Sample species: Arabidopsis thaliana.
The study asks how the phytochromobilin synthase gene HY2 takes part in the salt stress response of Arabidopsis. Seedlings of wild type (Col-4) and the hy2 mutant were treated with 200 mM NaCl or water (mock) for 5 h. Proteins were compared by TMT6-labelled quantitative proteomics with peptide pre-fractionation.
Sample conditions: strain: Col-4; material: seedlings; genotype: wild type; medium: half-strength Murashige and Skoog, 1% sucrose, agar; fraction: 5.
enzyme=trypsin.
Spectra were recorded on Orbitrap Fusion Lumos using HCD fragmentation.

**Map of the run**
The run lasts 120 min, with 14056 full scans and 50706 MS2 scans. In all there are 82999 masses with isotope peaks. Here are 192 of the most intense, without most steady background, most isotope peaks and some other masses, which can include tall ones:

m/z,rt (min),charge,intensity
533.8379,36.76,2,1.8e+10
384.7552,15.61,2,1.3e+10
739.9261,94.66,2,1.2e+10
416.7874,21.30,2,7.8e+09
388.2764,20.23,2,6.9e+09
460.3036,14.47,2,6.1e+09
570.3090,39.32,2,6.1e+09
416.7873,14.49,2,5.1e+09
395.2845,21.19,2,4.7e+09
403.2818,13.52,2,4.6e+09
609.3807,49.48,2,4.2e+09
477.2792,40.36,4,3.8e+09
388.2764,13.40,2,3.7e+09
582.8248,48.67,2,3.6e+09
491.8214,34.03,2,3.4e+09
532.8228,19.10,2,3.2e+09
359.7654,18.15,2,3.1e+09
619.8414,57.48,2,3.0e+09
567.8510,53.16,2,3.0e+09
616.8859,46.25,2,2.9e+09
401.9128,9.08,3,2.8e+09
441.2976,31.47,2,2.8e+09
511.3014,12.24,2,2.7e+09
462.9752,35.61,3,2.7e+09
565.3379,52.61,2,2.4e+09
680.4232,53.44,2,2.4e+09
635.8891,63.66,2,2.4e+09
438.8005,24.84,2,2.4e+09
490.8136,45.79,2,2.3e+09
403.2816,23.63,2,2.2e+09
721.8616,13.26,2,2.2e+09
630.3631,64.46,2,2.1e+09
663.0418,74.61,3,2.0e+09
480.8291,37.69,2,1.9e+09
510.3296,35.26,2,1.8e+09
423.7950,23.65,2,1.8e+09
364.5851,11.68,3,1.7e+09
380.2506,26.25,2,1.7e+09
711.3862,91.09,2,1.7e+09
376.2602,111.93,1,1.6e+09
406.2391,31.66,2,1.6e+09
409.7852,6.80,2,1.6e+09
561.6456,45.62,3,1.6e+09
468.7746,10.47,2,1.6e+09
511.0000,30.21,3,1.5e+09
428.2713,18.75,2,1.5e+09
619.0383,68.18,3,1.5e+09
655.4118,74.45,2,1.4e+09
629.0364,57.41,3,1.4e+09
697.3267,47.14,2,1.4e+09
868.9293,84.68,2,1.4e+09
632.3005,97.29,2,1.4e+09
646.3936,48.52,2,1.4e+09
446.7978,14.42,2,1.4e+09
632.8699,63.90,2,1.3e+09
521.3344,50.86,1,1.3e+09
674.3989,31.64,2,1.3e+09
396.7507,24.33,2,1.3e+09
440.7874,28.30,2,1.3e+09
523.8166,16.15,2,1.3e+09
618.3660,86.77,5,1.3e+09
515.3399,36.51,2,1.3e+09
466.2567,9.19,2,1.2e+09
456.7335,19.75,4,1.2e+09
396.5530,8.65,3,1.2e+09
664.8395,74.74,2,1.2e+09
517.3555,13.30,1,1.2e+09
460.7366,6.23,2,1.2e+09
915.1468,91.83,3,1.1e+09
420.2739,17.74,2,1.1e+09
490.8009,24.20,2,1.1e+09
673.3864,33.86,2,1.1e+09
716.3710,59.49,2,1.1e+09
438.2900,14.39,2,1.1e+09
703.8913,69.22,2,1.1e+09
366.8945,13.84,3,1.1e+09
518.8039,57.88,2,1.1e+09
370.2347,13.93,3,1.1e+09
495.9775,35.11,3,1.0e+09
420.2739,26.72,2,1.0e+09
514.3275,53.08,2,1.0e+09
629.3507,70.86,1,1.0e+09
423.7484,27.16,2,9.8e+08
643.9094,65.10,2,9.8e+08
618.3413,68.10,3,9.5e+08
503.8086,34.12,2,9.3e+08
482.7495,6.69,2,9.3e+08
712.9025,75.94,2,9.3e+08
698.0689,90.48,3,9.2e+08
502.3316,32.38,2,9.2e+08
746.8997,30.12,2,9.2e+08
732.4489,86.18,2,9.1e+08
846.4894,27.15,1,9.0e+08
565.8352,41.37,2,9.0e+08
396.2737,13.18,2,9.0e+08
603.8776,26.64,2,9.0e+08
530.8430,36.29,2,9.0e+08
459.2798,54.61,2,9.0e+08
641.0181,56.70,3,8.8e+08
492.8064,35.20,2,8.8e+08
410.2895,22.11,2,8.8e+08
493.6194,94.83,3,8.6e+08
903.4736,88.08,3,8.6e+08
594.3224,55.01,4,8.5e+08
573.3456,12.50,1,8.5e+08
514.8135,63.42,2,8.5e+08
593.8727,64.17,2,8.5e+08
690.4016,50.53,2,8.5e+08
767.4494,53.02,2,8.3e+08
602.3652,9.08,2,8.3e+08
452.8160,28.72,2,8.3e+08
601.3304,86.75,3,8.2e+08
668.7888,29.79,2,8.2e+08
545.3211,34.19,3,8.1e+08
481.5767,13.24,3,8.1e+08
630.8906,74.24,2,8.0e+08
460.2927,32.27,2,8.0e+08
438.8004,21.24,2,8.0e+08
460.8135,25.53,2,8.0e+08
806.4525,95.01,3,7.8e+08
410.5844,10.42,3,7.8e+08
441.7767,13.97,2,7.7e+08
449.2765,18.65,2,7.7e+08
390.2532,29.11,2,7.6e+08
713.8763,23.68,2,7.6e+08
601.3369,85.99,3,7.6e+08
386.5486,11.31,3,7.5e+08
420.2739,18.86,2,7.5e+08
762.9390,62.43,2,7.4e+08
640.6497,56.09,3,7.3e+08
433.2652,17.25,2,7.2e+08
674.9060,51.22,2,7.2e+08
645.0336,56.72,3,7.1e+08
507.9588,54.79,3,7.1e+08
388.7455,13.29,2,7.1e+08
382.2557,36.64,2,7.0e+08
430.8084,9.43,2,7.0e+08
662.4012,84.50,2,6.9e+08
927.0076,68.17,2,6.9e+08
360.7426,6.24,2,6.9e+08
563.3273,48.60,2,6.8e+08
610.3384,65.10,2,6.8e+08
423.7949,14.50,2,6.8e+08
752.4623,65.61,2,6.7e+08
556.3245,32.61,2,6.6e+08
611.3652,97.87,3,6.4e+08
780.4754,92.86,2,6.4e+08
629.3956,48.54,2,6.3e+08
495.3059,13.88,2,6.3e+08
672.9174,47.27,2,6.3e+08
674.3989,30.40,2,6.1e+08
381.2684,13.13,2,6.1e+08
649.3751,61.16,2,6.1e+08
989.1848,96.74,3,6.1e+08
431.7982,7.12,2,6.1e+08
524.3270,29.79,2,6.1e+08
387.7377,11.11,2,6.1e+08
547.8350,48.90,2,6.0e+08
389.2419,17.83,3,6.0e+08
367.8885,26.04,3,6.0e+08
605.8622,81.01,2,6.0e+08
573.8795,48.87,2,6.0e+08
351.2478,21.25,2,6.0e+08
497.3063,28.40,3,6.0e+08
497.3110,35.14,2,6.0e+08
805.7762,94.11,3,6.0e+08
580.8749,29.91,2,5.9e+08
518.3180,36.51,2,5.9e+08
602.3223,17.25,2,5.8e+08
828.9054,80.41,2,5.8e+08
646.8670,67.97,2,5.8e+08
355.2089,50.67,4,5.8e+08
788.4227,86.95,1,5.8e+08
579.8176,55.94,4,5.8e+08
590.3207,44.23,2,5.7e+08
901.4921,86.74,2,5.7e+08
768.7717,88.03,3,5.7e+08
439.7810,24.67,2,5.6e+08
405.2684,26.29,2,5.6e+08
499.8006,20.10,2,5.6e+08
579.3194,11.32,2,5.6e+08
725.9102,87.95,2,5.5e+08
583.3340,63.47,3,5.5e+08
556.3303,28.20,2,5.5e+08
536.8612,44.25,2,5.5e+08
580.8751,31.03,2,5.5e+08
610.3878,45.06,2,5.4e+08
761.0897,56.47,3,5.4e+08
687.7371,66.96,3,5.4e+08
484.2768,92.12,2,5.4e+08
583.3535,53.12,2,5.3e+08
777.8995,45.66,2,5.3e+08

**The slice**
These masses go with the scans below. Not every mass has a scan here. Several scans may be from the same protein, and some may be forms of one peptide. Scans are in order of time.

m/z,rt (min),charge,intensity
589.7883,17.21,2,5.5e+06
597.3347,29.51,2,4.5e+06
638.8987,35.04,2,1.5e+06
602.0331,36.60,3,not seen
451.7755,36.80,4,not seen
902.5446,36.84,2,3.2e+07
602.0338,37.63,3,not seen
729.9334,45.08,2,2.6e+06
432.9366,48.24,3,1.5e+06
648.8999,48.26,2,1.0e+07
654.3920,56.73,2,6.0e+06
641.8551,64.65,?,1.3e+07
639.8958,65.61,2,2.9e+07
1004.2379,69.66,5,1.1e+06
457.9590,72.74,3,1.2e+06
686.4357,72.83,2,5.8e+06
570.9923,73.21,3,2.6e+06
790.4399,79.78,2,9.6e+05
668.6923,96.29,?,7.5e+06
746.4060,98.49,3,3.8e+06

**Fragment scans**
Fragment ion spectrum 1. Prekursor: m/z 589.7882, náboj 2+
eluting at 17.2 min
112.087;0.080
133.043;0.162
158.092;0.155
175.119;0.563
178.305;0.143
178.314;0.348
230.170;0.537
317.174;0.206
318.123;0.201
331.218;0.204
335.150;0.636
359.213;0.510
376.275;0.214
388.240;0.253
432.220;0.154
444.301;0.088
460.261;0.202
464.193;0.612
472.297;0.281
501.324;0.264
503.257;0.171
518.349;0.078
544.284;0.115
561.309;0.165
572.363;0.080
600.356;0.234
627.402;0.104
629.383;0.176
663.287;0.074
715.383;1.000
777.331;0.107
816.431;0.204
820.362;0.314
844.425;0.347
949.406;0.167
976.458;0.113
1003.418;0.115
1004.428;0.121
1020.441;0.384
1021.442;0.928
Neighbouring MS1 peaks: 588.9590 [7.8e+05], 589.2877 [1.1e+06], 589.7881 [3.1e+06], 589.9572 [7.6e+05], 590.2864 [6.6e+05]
Peak identities:
175.119	y1 +R
335.150	y2 +C[Carbamidomethyl]
464.193	y3 +E
820.362	y6 +LQD
359.213	b1 +[TMT6plex]-E
472.297	b2 +L
600.356	b3 +Q
715.383	b4 +D
844.425	b5 +E
158.092	y1-NH3
318.123	y2-NH3
331.218	a1
444.301	a2
572.363	a3
816.431	a5
112.087	immonium R-NH3
133.043	immonium C(cam)
230.170	tag ion
Match: [TMT6plex]-ELQDEC[Carbamidomethyl]R [confident]
Protein: hypothetical protein (AT9943_LOCUS16149, A0A7G2EYX9)

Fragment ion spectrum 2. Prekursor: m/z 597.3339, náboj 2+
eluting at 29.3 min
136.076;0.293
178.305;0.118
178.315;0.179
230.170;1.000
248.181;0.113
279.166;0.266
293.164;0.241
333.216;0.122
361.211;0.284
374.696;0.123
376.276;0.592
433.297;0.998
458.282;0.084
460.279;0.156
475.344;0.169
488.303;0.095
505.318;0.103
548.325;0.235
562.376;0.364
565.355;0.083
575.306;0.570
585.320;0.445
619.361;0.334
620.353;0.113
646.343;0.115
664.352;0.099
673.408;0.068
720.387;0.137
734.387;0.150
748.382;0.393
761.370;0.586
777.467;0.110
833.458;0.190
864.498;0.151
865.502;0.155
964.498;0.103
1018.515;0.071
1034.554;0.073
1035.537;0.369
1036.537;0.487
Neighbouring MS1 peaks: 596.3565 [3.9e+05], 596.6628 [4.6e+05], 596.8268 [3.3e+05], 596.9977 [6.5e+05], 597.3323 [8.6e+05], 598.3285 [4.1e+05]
Peak identities:
376.276	y1 +K[TMT6plex]
433.297	y2 +G
548.325	y3 +N[Deamidated]
619.361	y4 +A
734.387	y5 +D
833.458	y6 +V
361.211	b1 +[TMT6plex]-M
460.279	b2 +V
575.306	b3 +D
646.343	b4 +A
761.370	b5 +N[Deamidated]
333.216	a1
230.170	tag ion
Match: [TMT6plex]-MVDAN[Deamidated]GK[TMT6plex] [confident]
Protein: Berberine bridge enzyme-like 24 (At5g44380, Q9FKV0)

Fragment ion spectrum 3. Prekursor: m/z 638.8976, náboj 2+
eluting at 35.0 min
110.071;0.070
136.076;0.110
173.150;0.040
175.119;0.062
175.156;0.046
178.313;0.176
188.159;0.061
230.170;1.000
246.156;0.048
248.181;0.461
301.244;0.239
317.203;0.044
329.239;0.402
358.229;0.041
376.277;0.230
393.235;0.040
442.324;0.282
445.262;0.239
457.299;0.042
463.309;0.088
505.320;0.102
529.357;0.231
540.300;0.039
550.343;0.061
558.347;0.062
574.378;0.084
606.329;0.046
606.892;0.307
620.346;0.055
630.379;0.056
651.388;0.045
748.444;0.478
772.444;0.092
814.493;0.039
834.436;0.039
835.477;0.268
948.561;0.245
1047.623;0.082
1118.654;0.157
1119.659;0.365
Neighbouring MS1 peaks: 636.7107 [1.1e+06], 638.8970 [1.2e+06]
Peak identities:
376.277	y1 +K[TMT6plex]
463.309	y2 +S
550.343	y3 +S
651.388	y4 +T
748.444	y5 +P
835.477	y6 +S
948.561	y7 +L
329.239	b1 +[TMT6plex]-V
442.324	b2 +L
529.357	b3 +S
814.493	b6 +PTS
301.244	a1
230.170	tag ion
Match: [TMT6plex]-VLSPTSSK[TMT6plex] [confident]
Protein: BTB/POZ and MATH domain-containing protein 5 (BPM5, Q1EBV6)

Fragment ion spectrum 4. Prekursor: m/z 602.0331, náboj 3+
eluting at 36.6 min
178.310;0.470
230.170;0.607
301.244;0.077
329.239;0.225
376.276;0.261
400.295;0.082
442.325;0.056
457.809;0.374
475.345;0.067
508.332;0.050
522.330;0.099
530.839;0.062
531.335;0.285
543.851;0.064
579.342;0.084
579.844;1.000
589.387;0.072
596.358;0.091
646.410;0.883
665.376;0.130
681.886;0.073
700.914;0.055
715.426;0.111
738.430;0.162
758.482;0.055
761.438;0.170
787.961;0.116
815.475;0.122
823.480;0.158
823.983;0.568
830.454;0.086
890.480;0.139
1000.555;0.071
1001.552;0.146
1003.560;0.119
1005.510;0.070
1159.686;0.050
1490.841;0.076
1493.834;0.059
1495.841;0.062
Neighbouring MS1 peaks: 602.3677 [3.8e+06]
Peak identities:
376.276	y1 +K[TMT6plex]
475.345	y2 +V
589.387	y3 +N
646.410	y4 +G
761.438	y5 +N[Deamidated]
890.480	y6 +E
1005.510	y7 +D
681.886	y8++ +K[TMT6plex]
738.430	y9++ +I
329.239	b1 +[TMT6plex]-V
442.325	b2 +I
400.295	b3++ +K[TMT6plex]
457.809	b4++ +D
522.330	b5++ +E
579.844	b6++ +N[Deamidated]
665.376	b8++ +GN
301.244	a1
596.358	precursor-NH3+++
230.170	tag ion
Match: [TMT6plex]-VIK[TMT6plex]DEN[Deamidated]GNVK[TMT6plex] [confident]
Protein: Heat shock 70 kDa protein 7, chloroplastic (HSP70-7, Q9LTX9)

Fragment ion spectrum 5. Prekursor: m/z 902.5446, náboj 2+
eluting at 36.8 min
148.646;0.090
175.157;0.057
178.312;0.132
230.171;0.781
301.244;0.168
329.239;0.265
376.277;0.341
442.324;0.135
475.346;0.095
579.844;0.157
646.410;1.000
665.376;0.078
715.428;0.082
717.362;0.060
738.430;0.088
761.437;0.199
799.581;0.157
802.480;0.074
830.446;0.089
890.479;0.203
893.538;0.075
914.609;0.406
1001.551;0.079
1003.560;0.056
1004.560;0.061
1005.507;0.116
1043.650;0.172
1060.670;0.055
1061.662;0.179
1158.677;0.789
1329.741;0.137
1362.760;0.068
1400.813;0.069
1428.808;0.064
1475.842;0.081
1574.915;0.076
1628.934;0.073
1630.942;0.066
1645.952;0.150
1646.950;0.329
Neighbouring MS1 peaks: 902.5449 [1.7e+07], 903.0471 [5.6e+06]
The same neutral mass as scan 4, at another charge and at about the same time. The peaks in common include scan 4's b8++, y1, y2, y4, y5, y6, y7 and y9++.
Peak identities:
376.277	y1 +K[TMT6plex]
475.346	y2 +V
646.410	y4 +GN
761.437	y5 +N[Deamidated]
890.479	y6 +E
1005.507	y7 +D
1362.760	y8 +K[TMT6plex]
1475.842	y9 +I
738.430	y9++
329.239	b1 +[TMT6plex]-V
442.324	b2 +I
799.581	b3 +K[TMT6plex]
914.609	b4 +D
1043.650	b5 +E
1158.677	b6 +N[Deamidated]
579.844	b6++
1329.741	b8 +GN
665.376	b8++
1428.808	b9 +V
301.244	a1
1400.813	a9
893.538	precursor-H2O++
717.362	int. K[TMT6plex]DEN[Deamidated]
230.171	tag ion
Match: [TMT6plex]-VIK[TMT6plex]DEN[Deamidated]GNVK[TMT6plex] [confident]
Protein: Heat shock 70 kDa protein 7, chloroplastic (HSP70-7, Q9LTX9)

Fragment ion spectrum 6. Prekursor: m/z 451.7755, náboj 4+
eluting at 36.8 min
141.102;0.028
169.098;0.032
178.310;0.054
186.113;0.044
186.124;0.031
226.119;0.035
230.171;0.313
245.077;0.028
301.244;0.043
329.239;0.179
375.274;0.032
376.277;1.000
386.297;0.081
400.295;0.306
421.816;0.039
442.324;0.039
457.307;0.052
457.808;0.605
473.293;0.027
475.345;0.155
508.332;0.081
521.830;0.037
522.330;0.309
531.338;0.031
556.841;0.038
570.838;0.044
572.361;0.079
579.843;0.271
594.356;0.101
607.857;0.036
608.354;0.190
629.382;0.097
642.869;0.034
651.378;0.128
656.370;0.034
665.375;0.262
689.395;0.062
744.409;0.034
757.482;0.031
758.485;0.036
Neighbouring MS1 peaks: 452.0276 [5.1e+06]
The same neutral mass as scan 5, in a different charge state and at about the same time. Shared peaks include that scan's b1, b2, b6++, b8++, y1 and y2.
Peak identities:
376.277	y1 +K[TMT6plex]
475.345	y2 +V
329.239	b1 +[TMT6plex]-V
442.324	b2 +I
400.295	b3++ +K[TMT6plex]
457.808	b4++ +D
522.330	b5++ +E
579.843	b6++ +N[Deamidated]
608.354	b7++ +G
665.375	b8++ +N
572.361	y3-NH3
629.382	y4-NH3
744.409	y5-NH3
570.838	b6-H2O++
656.370	b8-H2O++
301.244	a1
245.077	int. DE
473.293	int. K[TMT6plex]D
230.171	tag ion
Match: [TMT6plex]-VIK[TMT6plex]DEN[Deamidated]GNVK[TMT6plex] [confident]
Protein: Heat shock 70 kDa protein 7, chloroplastic (HSP70-7, Q9LTX9)

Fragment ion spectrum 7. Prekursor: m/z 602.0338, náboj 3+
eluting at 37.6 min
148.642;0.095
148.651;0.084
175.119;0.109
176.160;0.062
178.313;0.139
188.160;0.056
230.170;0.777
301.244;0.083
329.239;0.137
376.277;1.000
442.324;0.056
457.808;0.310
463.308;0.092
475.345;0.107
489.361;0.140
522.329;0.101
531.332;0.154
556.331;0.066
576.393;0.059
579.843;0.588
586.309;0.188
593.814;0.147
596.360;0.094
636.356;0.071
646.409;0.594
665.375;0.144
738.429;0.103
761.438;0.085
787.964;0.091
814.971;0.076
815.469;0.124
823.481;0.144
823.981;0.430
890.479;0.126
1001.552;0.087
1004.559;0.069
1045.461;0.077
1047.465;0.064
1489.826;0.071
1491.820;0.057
Same precursor as scan 4. Shared peaks include scan 4's b6++, b8++, y1, y2, y4, y5, y6 and y9++.
Peak identities:
376.277	y1 +K[TMT6plex]
475.345	y2 +V
646.409	y4 +GN
761.438	y5 +N[Deamidated]
890.479	y6 +E
738.429	y9++ +IK[TMT6plex]D
329.239	b1 +[TMT6plex]-V
442.324	b2 +I
457.808	b4++ +K[TMT6plex]D
522.329	b5++ +E
579.843	b6++ +N[Deamidated]
665.375	b8++ +GN
301.244	a1
596.360	precursor-NH3+++
230.170	tag ion
Match: [TMT6plex]-VIK[TMT6plex]DEN[Deamidated]GNVK[TMT6plex] [confident]
Protein: Heat shock 70 kDa protein 7, chloroplastic (HSP70-7, Q9LTX9)

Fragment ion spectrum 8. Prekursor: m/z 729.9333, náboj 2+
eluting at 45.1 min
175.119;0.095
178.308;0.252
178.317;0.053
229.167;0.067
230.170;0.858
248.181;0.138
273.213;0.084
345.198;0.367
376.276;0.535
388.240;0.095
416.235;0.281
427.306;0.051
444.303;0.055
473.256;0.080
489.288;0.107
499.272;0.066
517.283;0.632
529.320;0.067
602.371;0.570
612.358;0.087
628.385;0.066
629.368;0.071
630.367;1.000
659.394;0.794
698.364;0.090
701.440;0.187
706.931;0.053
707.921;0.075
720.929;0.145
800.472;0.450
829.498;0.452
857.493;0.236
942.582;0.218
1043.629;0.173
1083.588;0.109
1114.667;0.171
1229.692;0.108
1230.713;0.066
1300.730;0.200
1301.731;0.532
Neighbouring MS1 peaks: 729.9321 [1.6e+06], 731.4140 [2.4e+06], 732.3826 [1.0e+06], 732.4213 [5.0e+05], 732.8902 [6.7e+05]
Peak identities:
376.276	y1 +K[TMT6plex]
602.371	y3 +PE
659.394	y4 +G
829.498	y6 +VA
942.582	y7 +L
1043.629	y8 +T
1114.667	y9 +A
345.198	b1 +[TMT6plex]-D
416.235	b2 +A
517.283	b3 +T
630.367	b4 +L
800.472	b6 +VA
857.493	b7 +G
1083.588	b9 +PE
499.272	b3-H2O
612.358	b4-H2O
388.240	a2
489.288	a3
720.929	precursor-H2O++
230.170	tag ion
Match: [TMT6plex]-DATLVAGPEK[TMT6plex] [confident]
Protein: Nonsense-mediated mRNA decay factor SMG7 (SMG7, A9QM73)

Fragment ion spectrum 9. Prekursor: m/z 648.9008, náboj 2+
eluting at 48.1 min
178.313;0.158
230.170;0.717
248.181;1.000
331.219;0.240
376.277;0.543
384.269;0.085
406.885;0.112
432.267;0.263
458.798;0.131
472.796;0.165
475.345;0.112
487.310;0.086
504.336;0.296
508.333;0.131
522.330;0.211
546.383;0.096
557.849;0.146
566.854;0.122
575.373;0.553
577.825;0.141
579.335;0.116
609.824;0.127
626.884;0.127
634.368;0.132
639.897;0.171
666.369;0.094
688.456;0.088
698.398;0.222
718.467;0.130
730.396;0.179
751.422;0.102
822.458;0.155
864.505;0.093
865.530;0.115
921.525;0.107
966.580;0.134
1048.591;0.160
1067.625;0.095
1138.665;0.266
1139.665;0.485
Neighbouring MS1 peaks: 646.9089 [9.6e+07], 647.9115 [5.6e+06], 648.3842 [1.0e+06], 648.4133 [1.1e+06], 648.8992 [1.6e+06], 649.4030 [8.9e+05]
Peak identities:
376.277	y1 +K[TMT6plex]
475.345	y2 +V
546.383	y3 +A
718.467	y5 +AT
865.530	y6 +F
966.580	y7 +T
331.219	b1 +[TMT6plex]-T
432.267	b2 +T
579.335	b3 +F
751.422	b5 +AT
822.458	b6 +A
921.525	b7 +V
639.897	precursor-H2O++
230.170	tag ion
Match: [TMT6plex]-TTFATAVK[TMT6plex] [confident]
Protein: hypothetical protein (AT9943_LOCUS16149, A0A7G2EYX9)

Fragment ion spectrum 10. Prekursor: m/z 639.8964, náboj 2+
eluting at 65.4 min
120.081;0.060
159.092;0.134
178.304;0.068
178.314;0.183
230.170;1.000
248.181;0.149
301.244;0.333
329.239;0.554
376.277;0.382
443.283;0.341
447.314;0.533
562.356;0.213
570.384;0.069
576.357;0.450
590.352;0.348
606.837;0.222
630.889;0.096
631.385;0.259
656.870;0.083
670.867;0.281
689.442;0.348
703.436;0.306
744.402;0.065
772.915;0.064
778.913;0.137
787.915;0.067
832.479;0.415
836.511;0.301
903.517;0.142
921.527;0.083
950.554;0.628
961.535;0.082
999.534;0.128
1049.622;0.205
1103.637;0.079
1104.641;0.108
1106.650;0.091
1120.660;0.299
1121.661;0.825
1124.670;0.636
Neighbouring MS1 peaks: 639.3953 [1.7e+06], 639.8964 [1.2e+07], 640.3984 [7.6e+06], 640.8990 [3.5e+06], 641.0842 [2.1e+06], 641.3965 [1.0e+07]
Peak identities:
376.277	y1 +K[TMT6plex]
447.314	y2 +A
576.357	y3 +E
689.442	y4 +I
836.511	y5 +F
950.554	y6 +N
329.239	b1 +[TMT6plex]-V
443.283	b2 +N
590.352	b3 +F
703.436	b4 +I
832.479	b5 +E
903.517	b6 +A
301.244	a1
562.356	a3
630.889	precursor-H2O++
631.385	precursor-NH3++
120.081	immonium F
230.170	tag ion
Match: [TMT6plex]-VNFIEAK[TMT6plex] [confident]
Protein: Berberine bridge enzyme-like 24 (At5g44380, Q9FKV0)

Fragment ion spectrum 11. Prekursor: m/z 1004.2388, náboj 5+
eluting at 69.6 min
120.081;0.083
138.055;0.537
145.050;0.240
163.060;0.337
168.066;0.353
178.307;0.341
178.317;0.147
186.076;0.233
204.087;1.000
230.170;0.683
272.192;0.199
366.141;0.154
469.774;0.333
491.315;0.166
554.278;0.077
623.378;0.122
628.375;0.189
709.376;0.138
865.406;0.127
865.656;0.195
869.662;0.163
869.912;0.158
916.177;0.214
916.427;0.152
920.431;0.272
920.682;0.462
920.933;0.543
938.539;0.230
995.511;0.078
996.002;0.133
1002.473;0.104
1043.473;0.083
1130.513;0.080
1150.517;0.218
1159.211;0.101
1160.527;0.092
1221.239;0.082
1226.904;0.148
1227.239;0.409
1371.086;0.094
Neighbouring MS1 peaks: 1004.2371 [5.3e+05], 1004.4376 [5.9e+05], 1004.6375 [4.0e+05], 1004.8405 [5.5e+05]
Peak identities: nothing assigned
Match: unidentified

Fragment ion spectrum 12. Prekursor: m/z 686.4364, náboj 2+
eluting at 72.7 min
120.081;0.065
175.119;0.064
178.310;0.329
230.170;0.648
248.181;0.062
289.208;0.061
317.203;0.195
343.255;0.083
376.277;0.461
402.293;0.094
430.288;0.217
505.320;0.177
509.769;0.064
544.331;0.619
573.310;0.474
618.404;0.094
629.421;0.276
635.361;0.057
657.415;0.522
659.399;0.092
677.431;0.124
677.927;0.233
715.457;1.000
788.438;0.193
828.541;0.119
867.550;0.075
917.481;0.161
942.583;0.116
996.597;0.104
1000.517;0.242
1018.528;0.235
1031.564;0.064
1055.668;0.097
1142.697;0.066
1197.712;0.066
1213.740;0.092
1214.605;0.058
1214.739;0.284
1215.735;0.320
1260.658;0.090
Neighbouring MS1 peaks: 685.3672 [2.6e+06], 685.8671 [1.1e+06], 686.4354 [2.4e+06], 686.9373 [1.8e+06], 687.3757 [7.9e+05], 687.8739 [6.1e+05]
Peak identities:
376.277	y1 +K[TMT6plex]
505.320	y2 +E
618.404	y3 +I
715.457	y4 +P
828.541	y5 +L
942.583	y6 +N
1055.668	y7 +L
317.203	b1 +[TMT6plex]-S
430.288	b2 +L
544.331	b3 +N
657.415	b4 +L
867.550	b6 +PI
996.597	b7 +E
289.208	a1
402.293	a2
629.421	a4
677.431	precursor-H2O++
677.927	precursor-NH3++
230.170	tag ion
Match: [TMT6plex]-SLNLPIEK[TMT6plex] [confident]
Protein: hypothetical protein (AT9943_LOCUS16149, A0A7G2EYX9)

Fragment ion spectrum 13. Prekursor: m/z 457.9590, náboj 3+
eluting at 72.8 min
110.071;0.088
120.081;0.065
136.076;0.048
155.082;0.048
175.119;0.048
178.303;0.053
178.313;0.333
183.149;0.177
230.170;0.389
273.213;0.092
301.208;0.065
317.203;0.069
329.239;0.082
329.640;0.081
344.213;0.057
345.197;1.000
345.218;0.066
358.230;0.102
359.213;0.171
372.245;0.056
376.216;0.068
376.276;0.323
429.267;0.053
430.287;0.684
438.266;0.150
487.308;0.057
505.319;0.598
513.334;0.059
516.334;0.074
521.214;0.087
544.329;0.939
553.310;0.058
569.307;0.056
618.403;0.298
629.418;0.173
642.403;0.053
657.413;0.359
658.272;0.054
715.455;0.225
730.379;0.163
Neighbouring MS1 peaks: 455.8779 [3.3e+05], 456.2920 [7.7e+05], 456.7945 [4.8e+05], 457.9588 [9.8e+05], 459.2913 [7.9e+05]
The same neutral mass as scan 12, at another charge and at about the same time. The peaks in common include scan 12's b1, b2, b3, b4, y1, y2, y3 and y4.
Peak identities:
376.276	y1 +K[TMT6plex]
505.319	y2 +E
618.403	y3 +I
715.455	y4 +P
358.230	y4++
317.203	b1 +[TMT6plex]-S
430.287	b2 +L
544.329	b3 +N
657.413	b4 +L
487.308	y2-H2O
516.334	a3
629.418	a4
230.170	tag ion
Match: [TMT6plex]-SLNLPIEK[TMT6plex] [confident]
Protein: hypothetical protein (AT9943_LOCUS16149, A0A7G2EYX9)

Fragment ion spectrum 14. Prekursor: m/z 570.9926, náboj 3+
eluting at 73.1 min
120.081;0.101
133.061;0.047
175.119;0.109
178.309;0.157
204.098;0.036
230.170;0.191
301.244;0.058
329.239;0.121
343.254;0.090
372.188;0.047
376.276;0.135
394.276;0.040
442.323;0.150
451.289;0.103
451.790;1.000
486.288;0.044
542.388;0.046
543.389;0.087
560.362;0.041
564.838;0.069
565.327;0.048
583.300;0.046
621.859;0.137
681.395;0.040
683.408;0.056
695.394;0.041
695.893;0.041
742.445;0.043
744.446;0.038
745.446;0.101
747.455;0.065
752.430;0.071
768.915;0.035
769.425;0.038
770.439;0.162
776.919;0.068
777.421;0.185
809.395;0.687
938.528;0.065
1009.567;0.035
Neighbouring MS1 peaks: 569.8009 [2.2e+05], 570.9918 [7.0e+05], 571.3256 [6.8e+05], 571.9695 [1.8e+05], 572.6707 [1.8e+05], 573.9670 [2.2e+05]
Peak identities:
175.119	y1 +R
583.300	y4 +NFF
809.395	y6 +PE
394.276	b3++ +[TMT6plex]-TK[TMT6plex]V
451.790	b4++ +D
564.838	b6++ +PE
621.859	b7++ +N
695.394	b8++ +F
120.081	immonium F
230.170	tag ion
695.893	b8++ iso1
Match: [TMT6plex]-TK[TMT6plex]VDPENFFR [confident]
Protein: Berberine bridge enzyme-like 24 (At5g44380, Q9FKV0)

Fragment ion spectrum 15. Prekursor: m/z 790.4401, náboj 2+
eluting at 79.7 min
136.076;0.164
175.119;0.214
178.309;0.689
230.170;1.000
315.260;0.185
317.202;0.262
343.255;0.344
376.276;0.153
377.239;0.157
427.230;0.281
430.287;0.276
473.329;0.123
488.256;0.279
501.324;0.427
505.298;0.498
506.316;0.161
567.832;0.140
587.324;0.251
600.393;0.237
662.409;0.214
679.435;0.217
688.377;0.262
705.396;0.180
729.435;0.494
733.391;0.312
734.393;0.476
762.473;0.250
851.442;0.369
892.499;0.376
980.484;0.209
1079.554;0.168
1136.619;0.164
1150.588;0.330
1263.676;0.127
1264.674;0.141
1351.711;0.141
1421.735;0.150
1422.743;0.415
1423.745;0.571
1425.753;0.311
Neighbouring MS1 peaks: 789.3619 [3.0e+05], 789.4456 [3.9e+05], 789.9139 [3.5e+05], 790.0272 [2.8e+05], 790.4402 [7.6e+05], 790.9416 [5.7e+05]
Peak identities:
175.119	y1 +R
688.377	y6
851.442	y7 +Y
980.484	y8 +E
1079.554	y9 +V
1150.588	y10 +A
1263.676	y11 +L
317.202	b1 +[TMT6plex]-S
430.287	b2 +L
501.324	b3 +A
600.393	b4 +V
729.435	b5 +E
892.499	b6 +Y
1136.619	b8 +PF
427.230	y4-NH3
473.329	a3
136.076	immonium Y
230.170	tag ion
1264.674	y11 iso1
Match: [TMT6plex]-SLAVEYPFPTAR [confident]
Protein: Nonsense-mediated mRNA decay factor SMG7 (SMG7, A9QM73)

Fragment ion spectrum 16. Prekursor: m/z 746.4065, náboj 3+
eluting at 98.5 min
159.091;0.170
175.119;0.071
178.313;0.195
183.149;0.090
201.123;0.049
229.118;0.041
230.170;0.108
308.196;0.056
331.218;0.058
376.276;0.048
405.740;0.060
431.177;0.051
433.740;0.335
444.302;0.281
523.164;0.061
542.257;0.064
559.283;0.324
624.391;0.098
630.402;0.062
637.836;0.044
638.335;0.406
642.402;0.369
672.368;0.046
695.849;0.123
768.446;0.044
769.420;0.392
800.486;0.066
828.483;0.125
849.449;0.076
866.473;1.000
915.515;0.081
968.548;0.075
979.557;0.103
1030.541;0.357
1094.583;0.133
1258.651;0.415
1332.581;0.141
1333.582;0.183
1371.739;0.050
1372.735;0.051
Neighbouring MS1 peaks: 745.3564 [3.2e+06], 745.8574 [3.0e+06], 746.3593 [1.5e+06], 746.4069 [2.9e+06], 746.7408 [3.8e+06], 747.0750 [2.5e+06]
Peak identities:
175.119	y1 +R
559.283	y5
672.368	y6 +I
769.420	y7 +P
866.473	y8 +P
433.740	y8++
979.557	y9 +L
1094.583	y10 +D
331.218	b1 +[TMT6plex]-T
444.302	b2 +L
642.402	b4 +PT
828.483	b5 +W
915.515	b6 +S
1030.541	b7 +D
1258.651	b9 +ID
1371.739	b10 +L
542.257	y5-NH3
849.449	y8-NH3
624.391	b4-H2O
800.486	a5
201.123	int. DI-CO
229.118	int. DI
308.196	int. LPP
431.177	int. SDID
159.091	immonium W
230.170	tag ion
1372.735	b10 iso1
Match: [TMT6plex]-TLPTWSDIDLPPIPSAER [confident]
Protein: hypothetical protein (AT9943_LOCUS16149, A0A7G2EYX9)

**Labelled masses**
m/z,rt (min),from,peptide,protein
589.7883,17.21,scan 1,[TMT6plex]-ELQDEC[Carbamidomethyl]R,hypothetical protein (A0A7G2EYX9)
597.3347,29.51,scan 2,[TMT6plex]-MVDAN[Deamidated]GK[TMT6plex],At5g44380
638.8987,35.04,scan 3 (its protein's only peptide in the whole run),[TMT6plex]-VLSPTSSK[TMT6plex],BPM5 (rests on one peptide)
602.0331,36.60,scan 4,[TMT6plex]-VIK[TMT6plex]DEN[Deamidated]GNVK[TMT6plex],HSP70-7
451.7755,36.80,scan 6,[TMT6plex]-VIK[TMT6plex]DEN[Deamidated]GNVK[TMT6plex],HSP70-7
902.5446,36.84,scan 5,[TMT6plex]-VIK[TMT6plex]DEN[Deamidated]GNVK[TMT6plex],HSP70-7
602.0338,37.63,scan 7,[TMT6plex]-VIK[TMT6plex]DEN[Deamidated]GNVK[TMT6plex],HSP70-7
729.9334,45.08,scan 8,[TMT6plex]-DATLVAGPEK[TMT6plex],SMG7
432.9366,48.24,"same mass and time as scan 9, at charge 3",[TMT6plex]-TTFATAVK[TMT6plex],hypothetical protein (A0A7G2EYX9)
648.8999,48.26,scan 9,[TMT6plex]-TTFATAVK[TMT6plex],hypothetical protein (A0A7G2EYX9)
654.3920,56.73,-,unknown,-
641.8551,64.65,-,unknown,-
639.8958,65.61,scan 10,[TMT6plex]-VNFIEAK[TMT6plex],At5g44380
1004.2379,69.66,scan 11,unknown,-
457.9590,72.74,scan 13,[TMT6plex]-SLNLPIEK[TMT6plex],hypothetical protein (A0A7G2EYX9)
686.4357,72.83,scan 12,[TMT6plex]-SLNLPIEK[TMT6plex],hypothetical protein (A0A7G2EYX9)
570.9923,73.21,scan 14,[TMT6plex]-TK[TMT6plex]VDPENFFR,At5g44380
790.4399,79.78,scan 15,[TMT6plex]-SLAVEYPFPTAR,SMG7
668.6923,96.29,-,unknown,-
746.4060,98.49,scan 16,[TMT6plex]-TLPTWSDIDLPPIPSAER,hypothetical protein (A0A7G2EYX9)

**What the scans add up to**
- Scans 1, 9, 12, 13 and 16: 4 peptides of hypothetical protein (AT9943_LOCUS16149, A0A7G2EYX9). These scans cover residues 329-336, 1012-1029, 1034-1040 and 1065-1072 of its 1097 residues.
- Scans 2, 10 and 14: 3 peptides of Berberine bridge enzyme-like 24 (At5g44380, Q9FKV0). These scans cover residues 217-223, 497-503 and 522-531 of its 541 residues.
- Scans 8 and 15: 2 peptides of Nonsense-mediated mRNA decay factor SMG7 (SMG7, A9QM73). These scans cover residues 244-255 and 298-307 of its 1059 residues.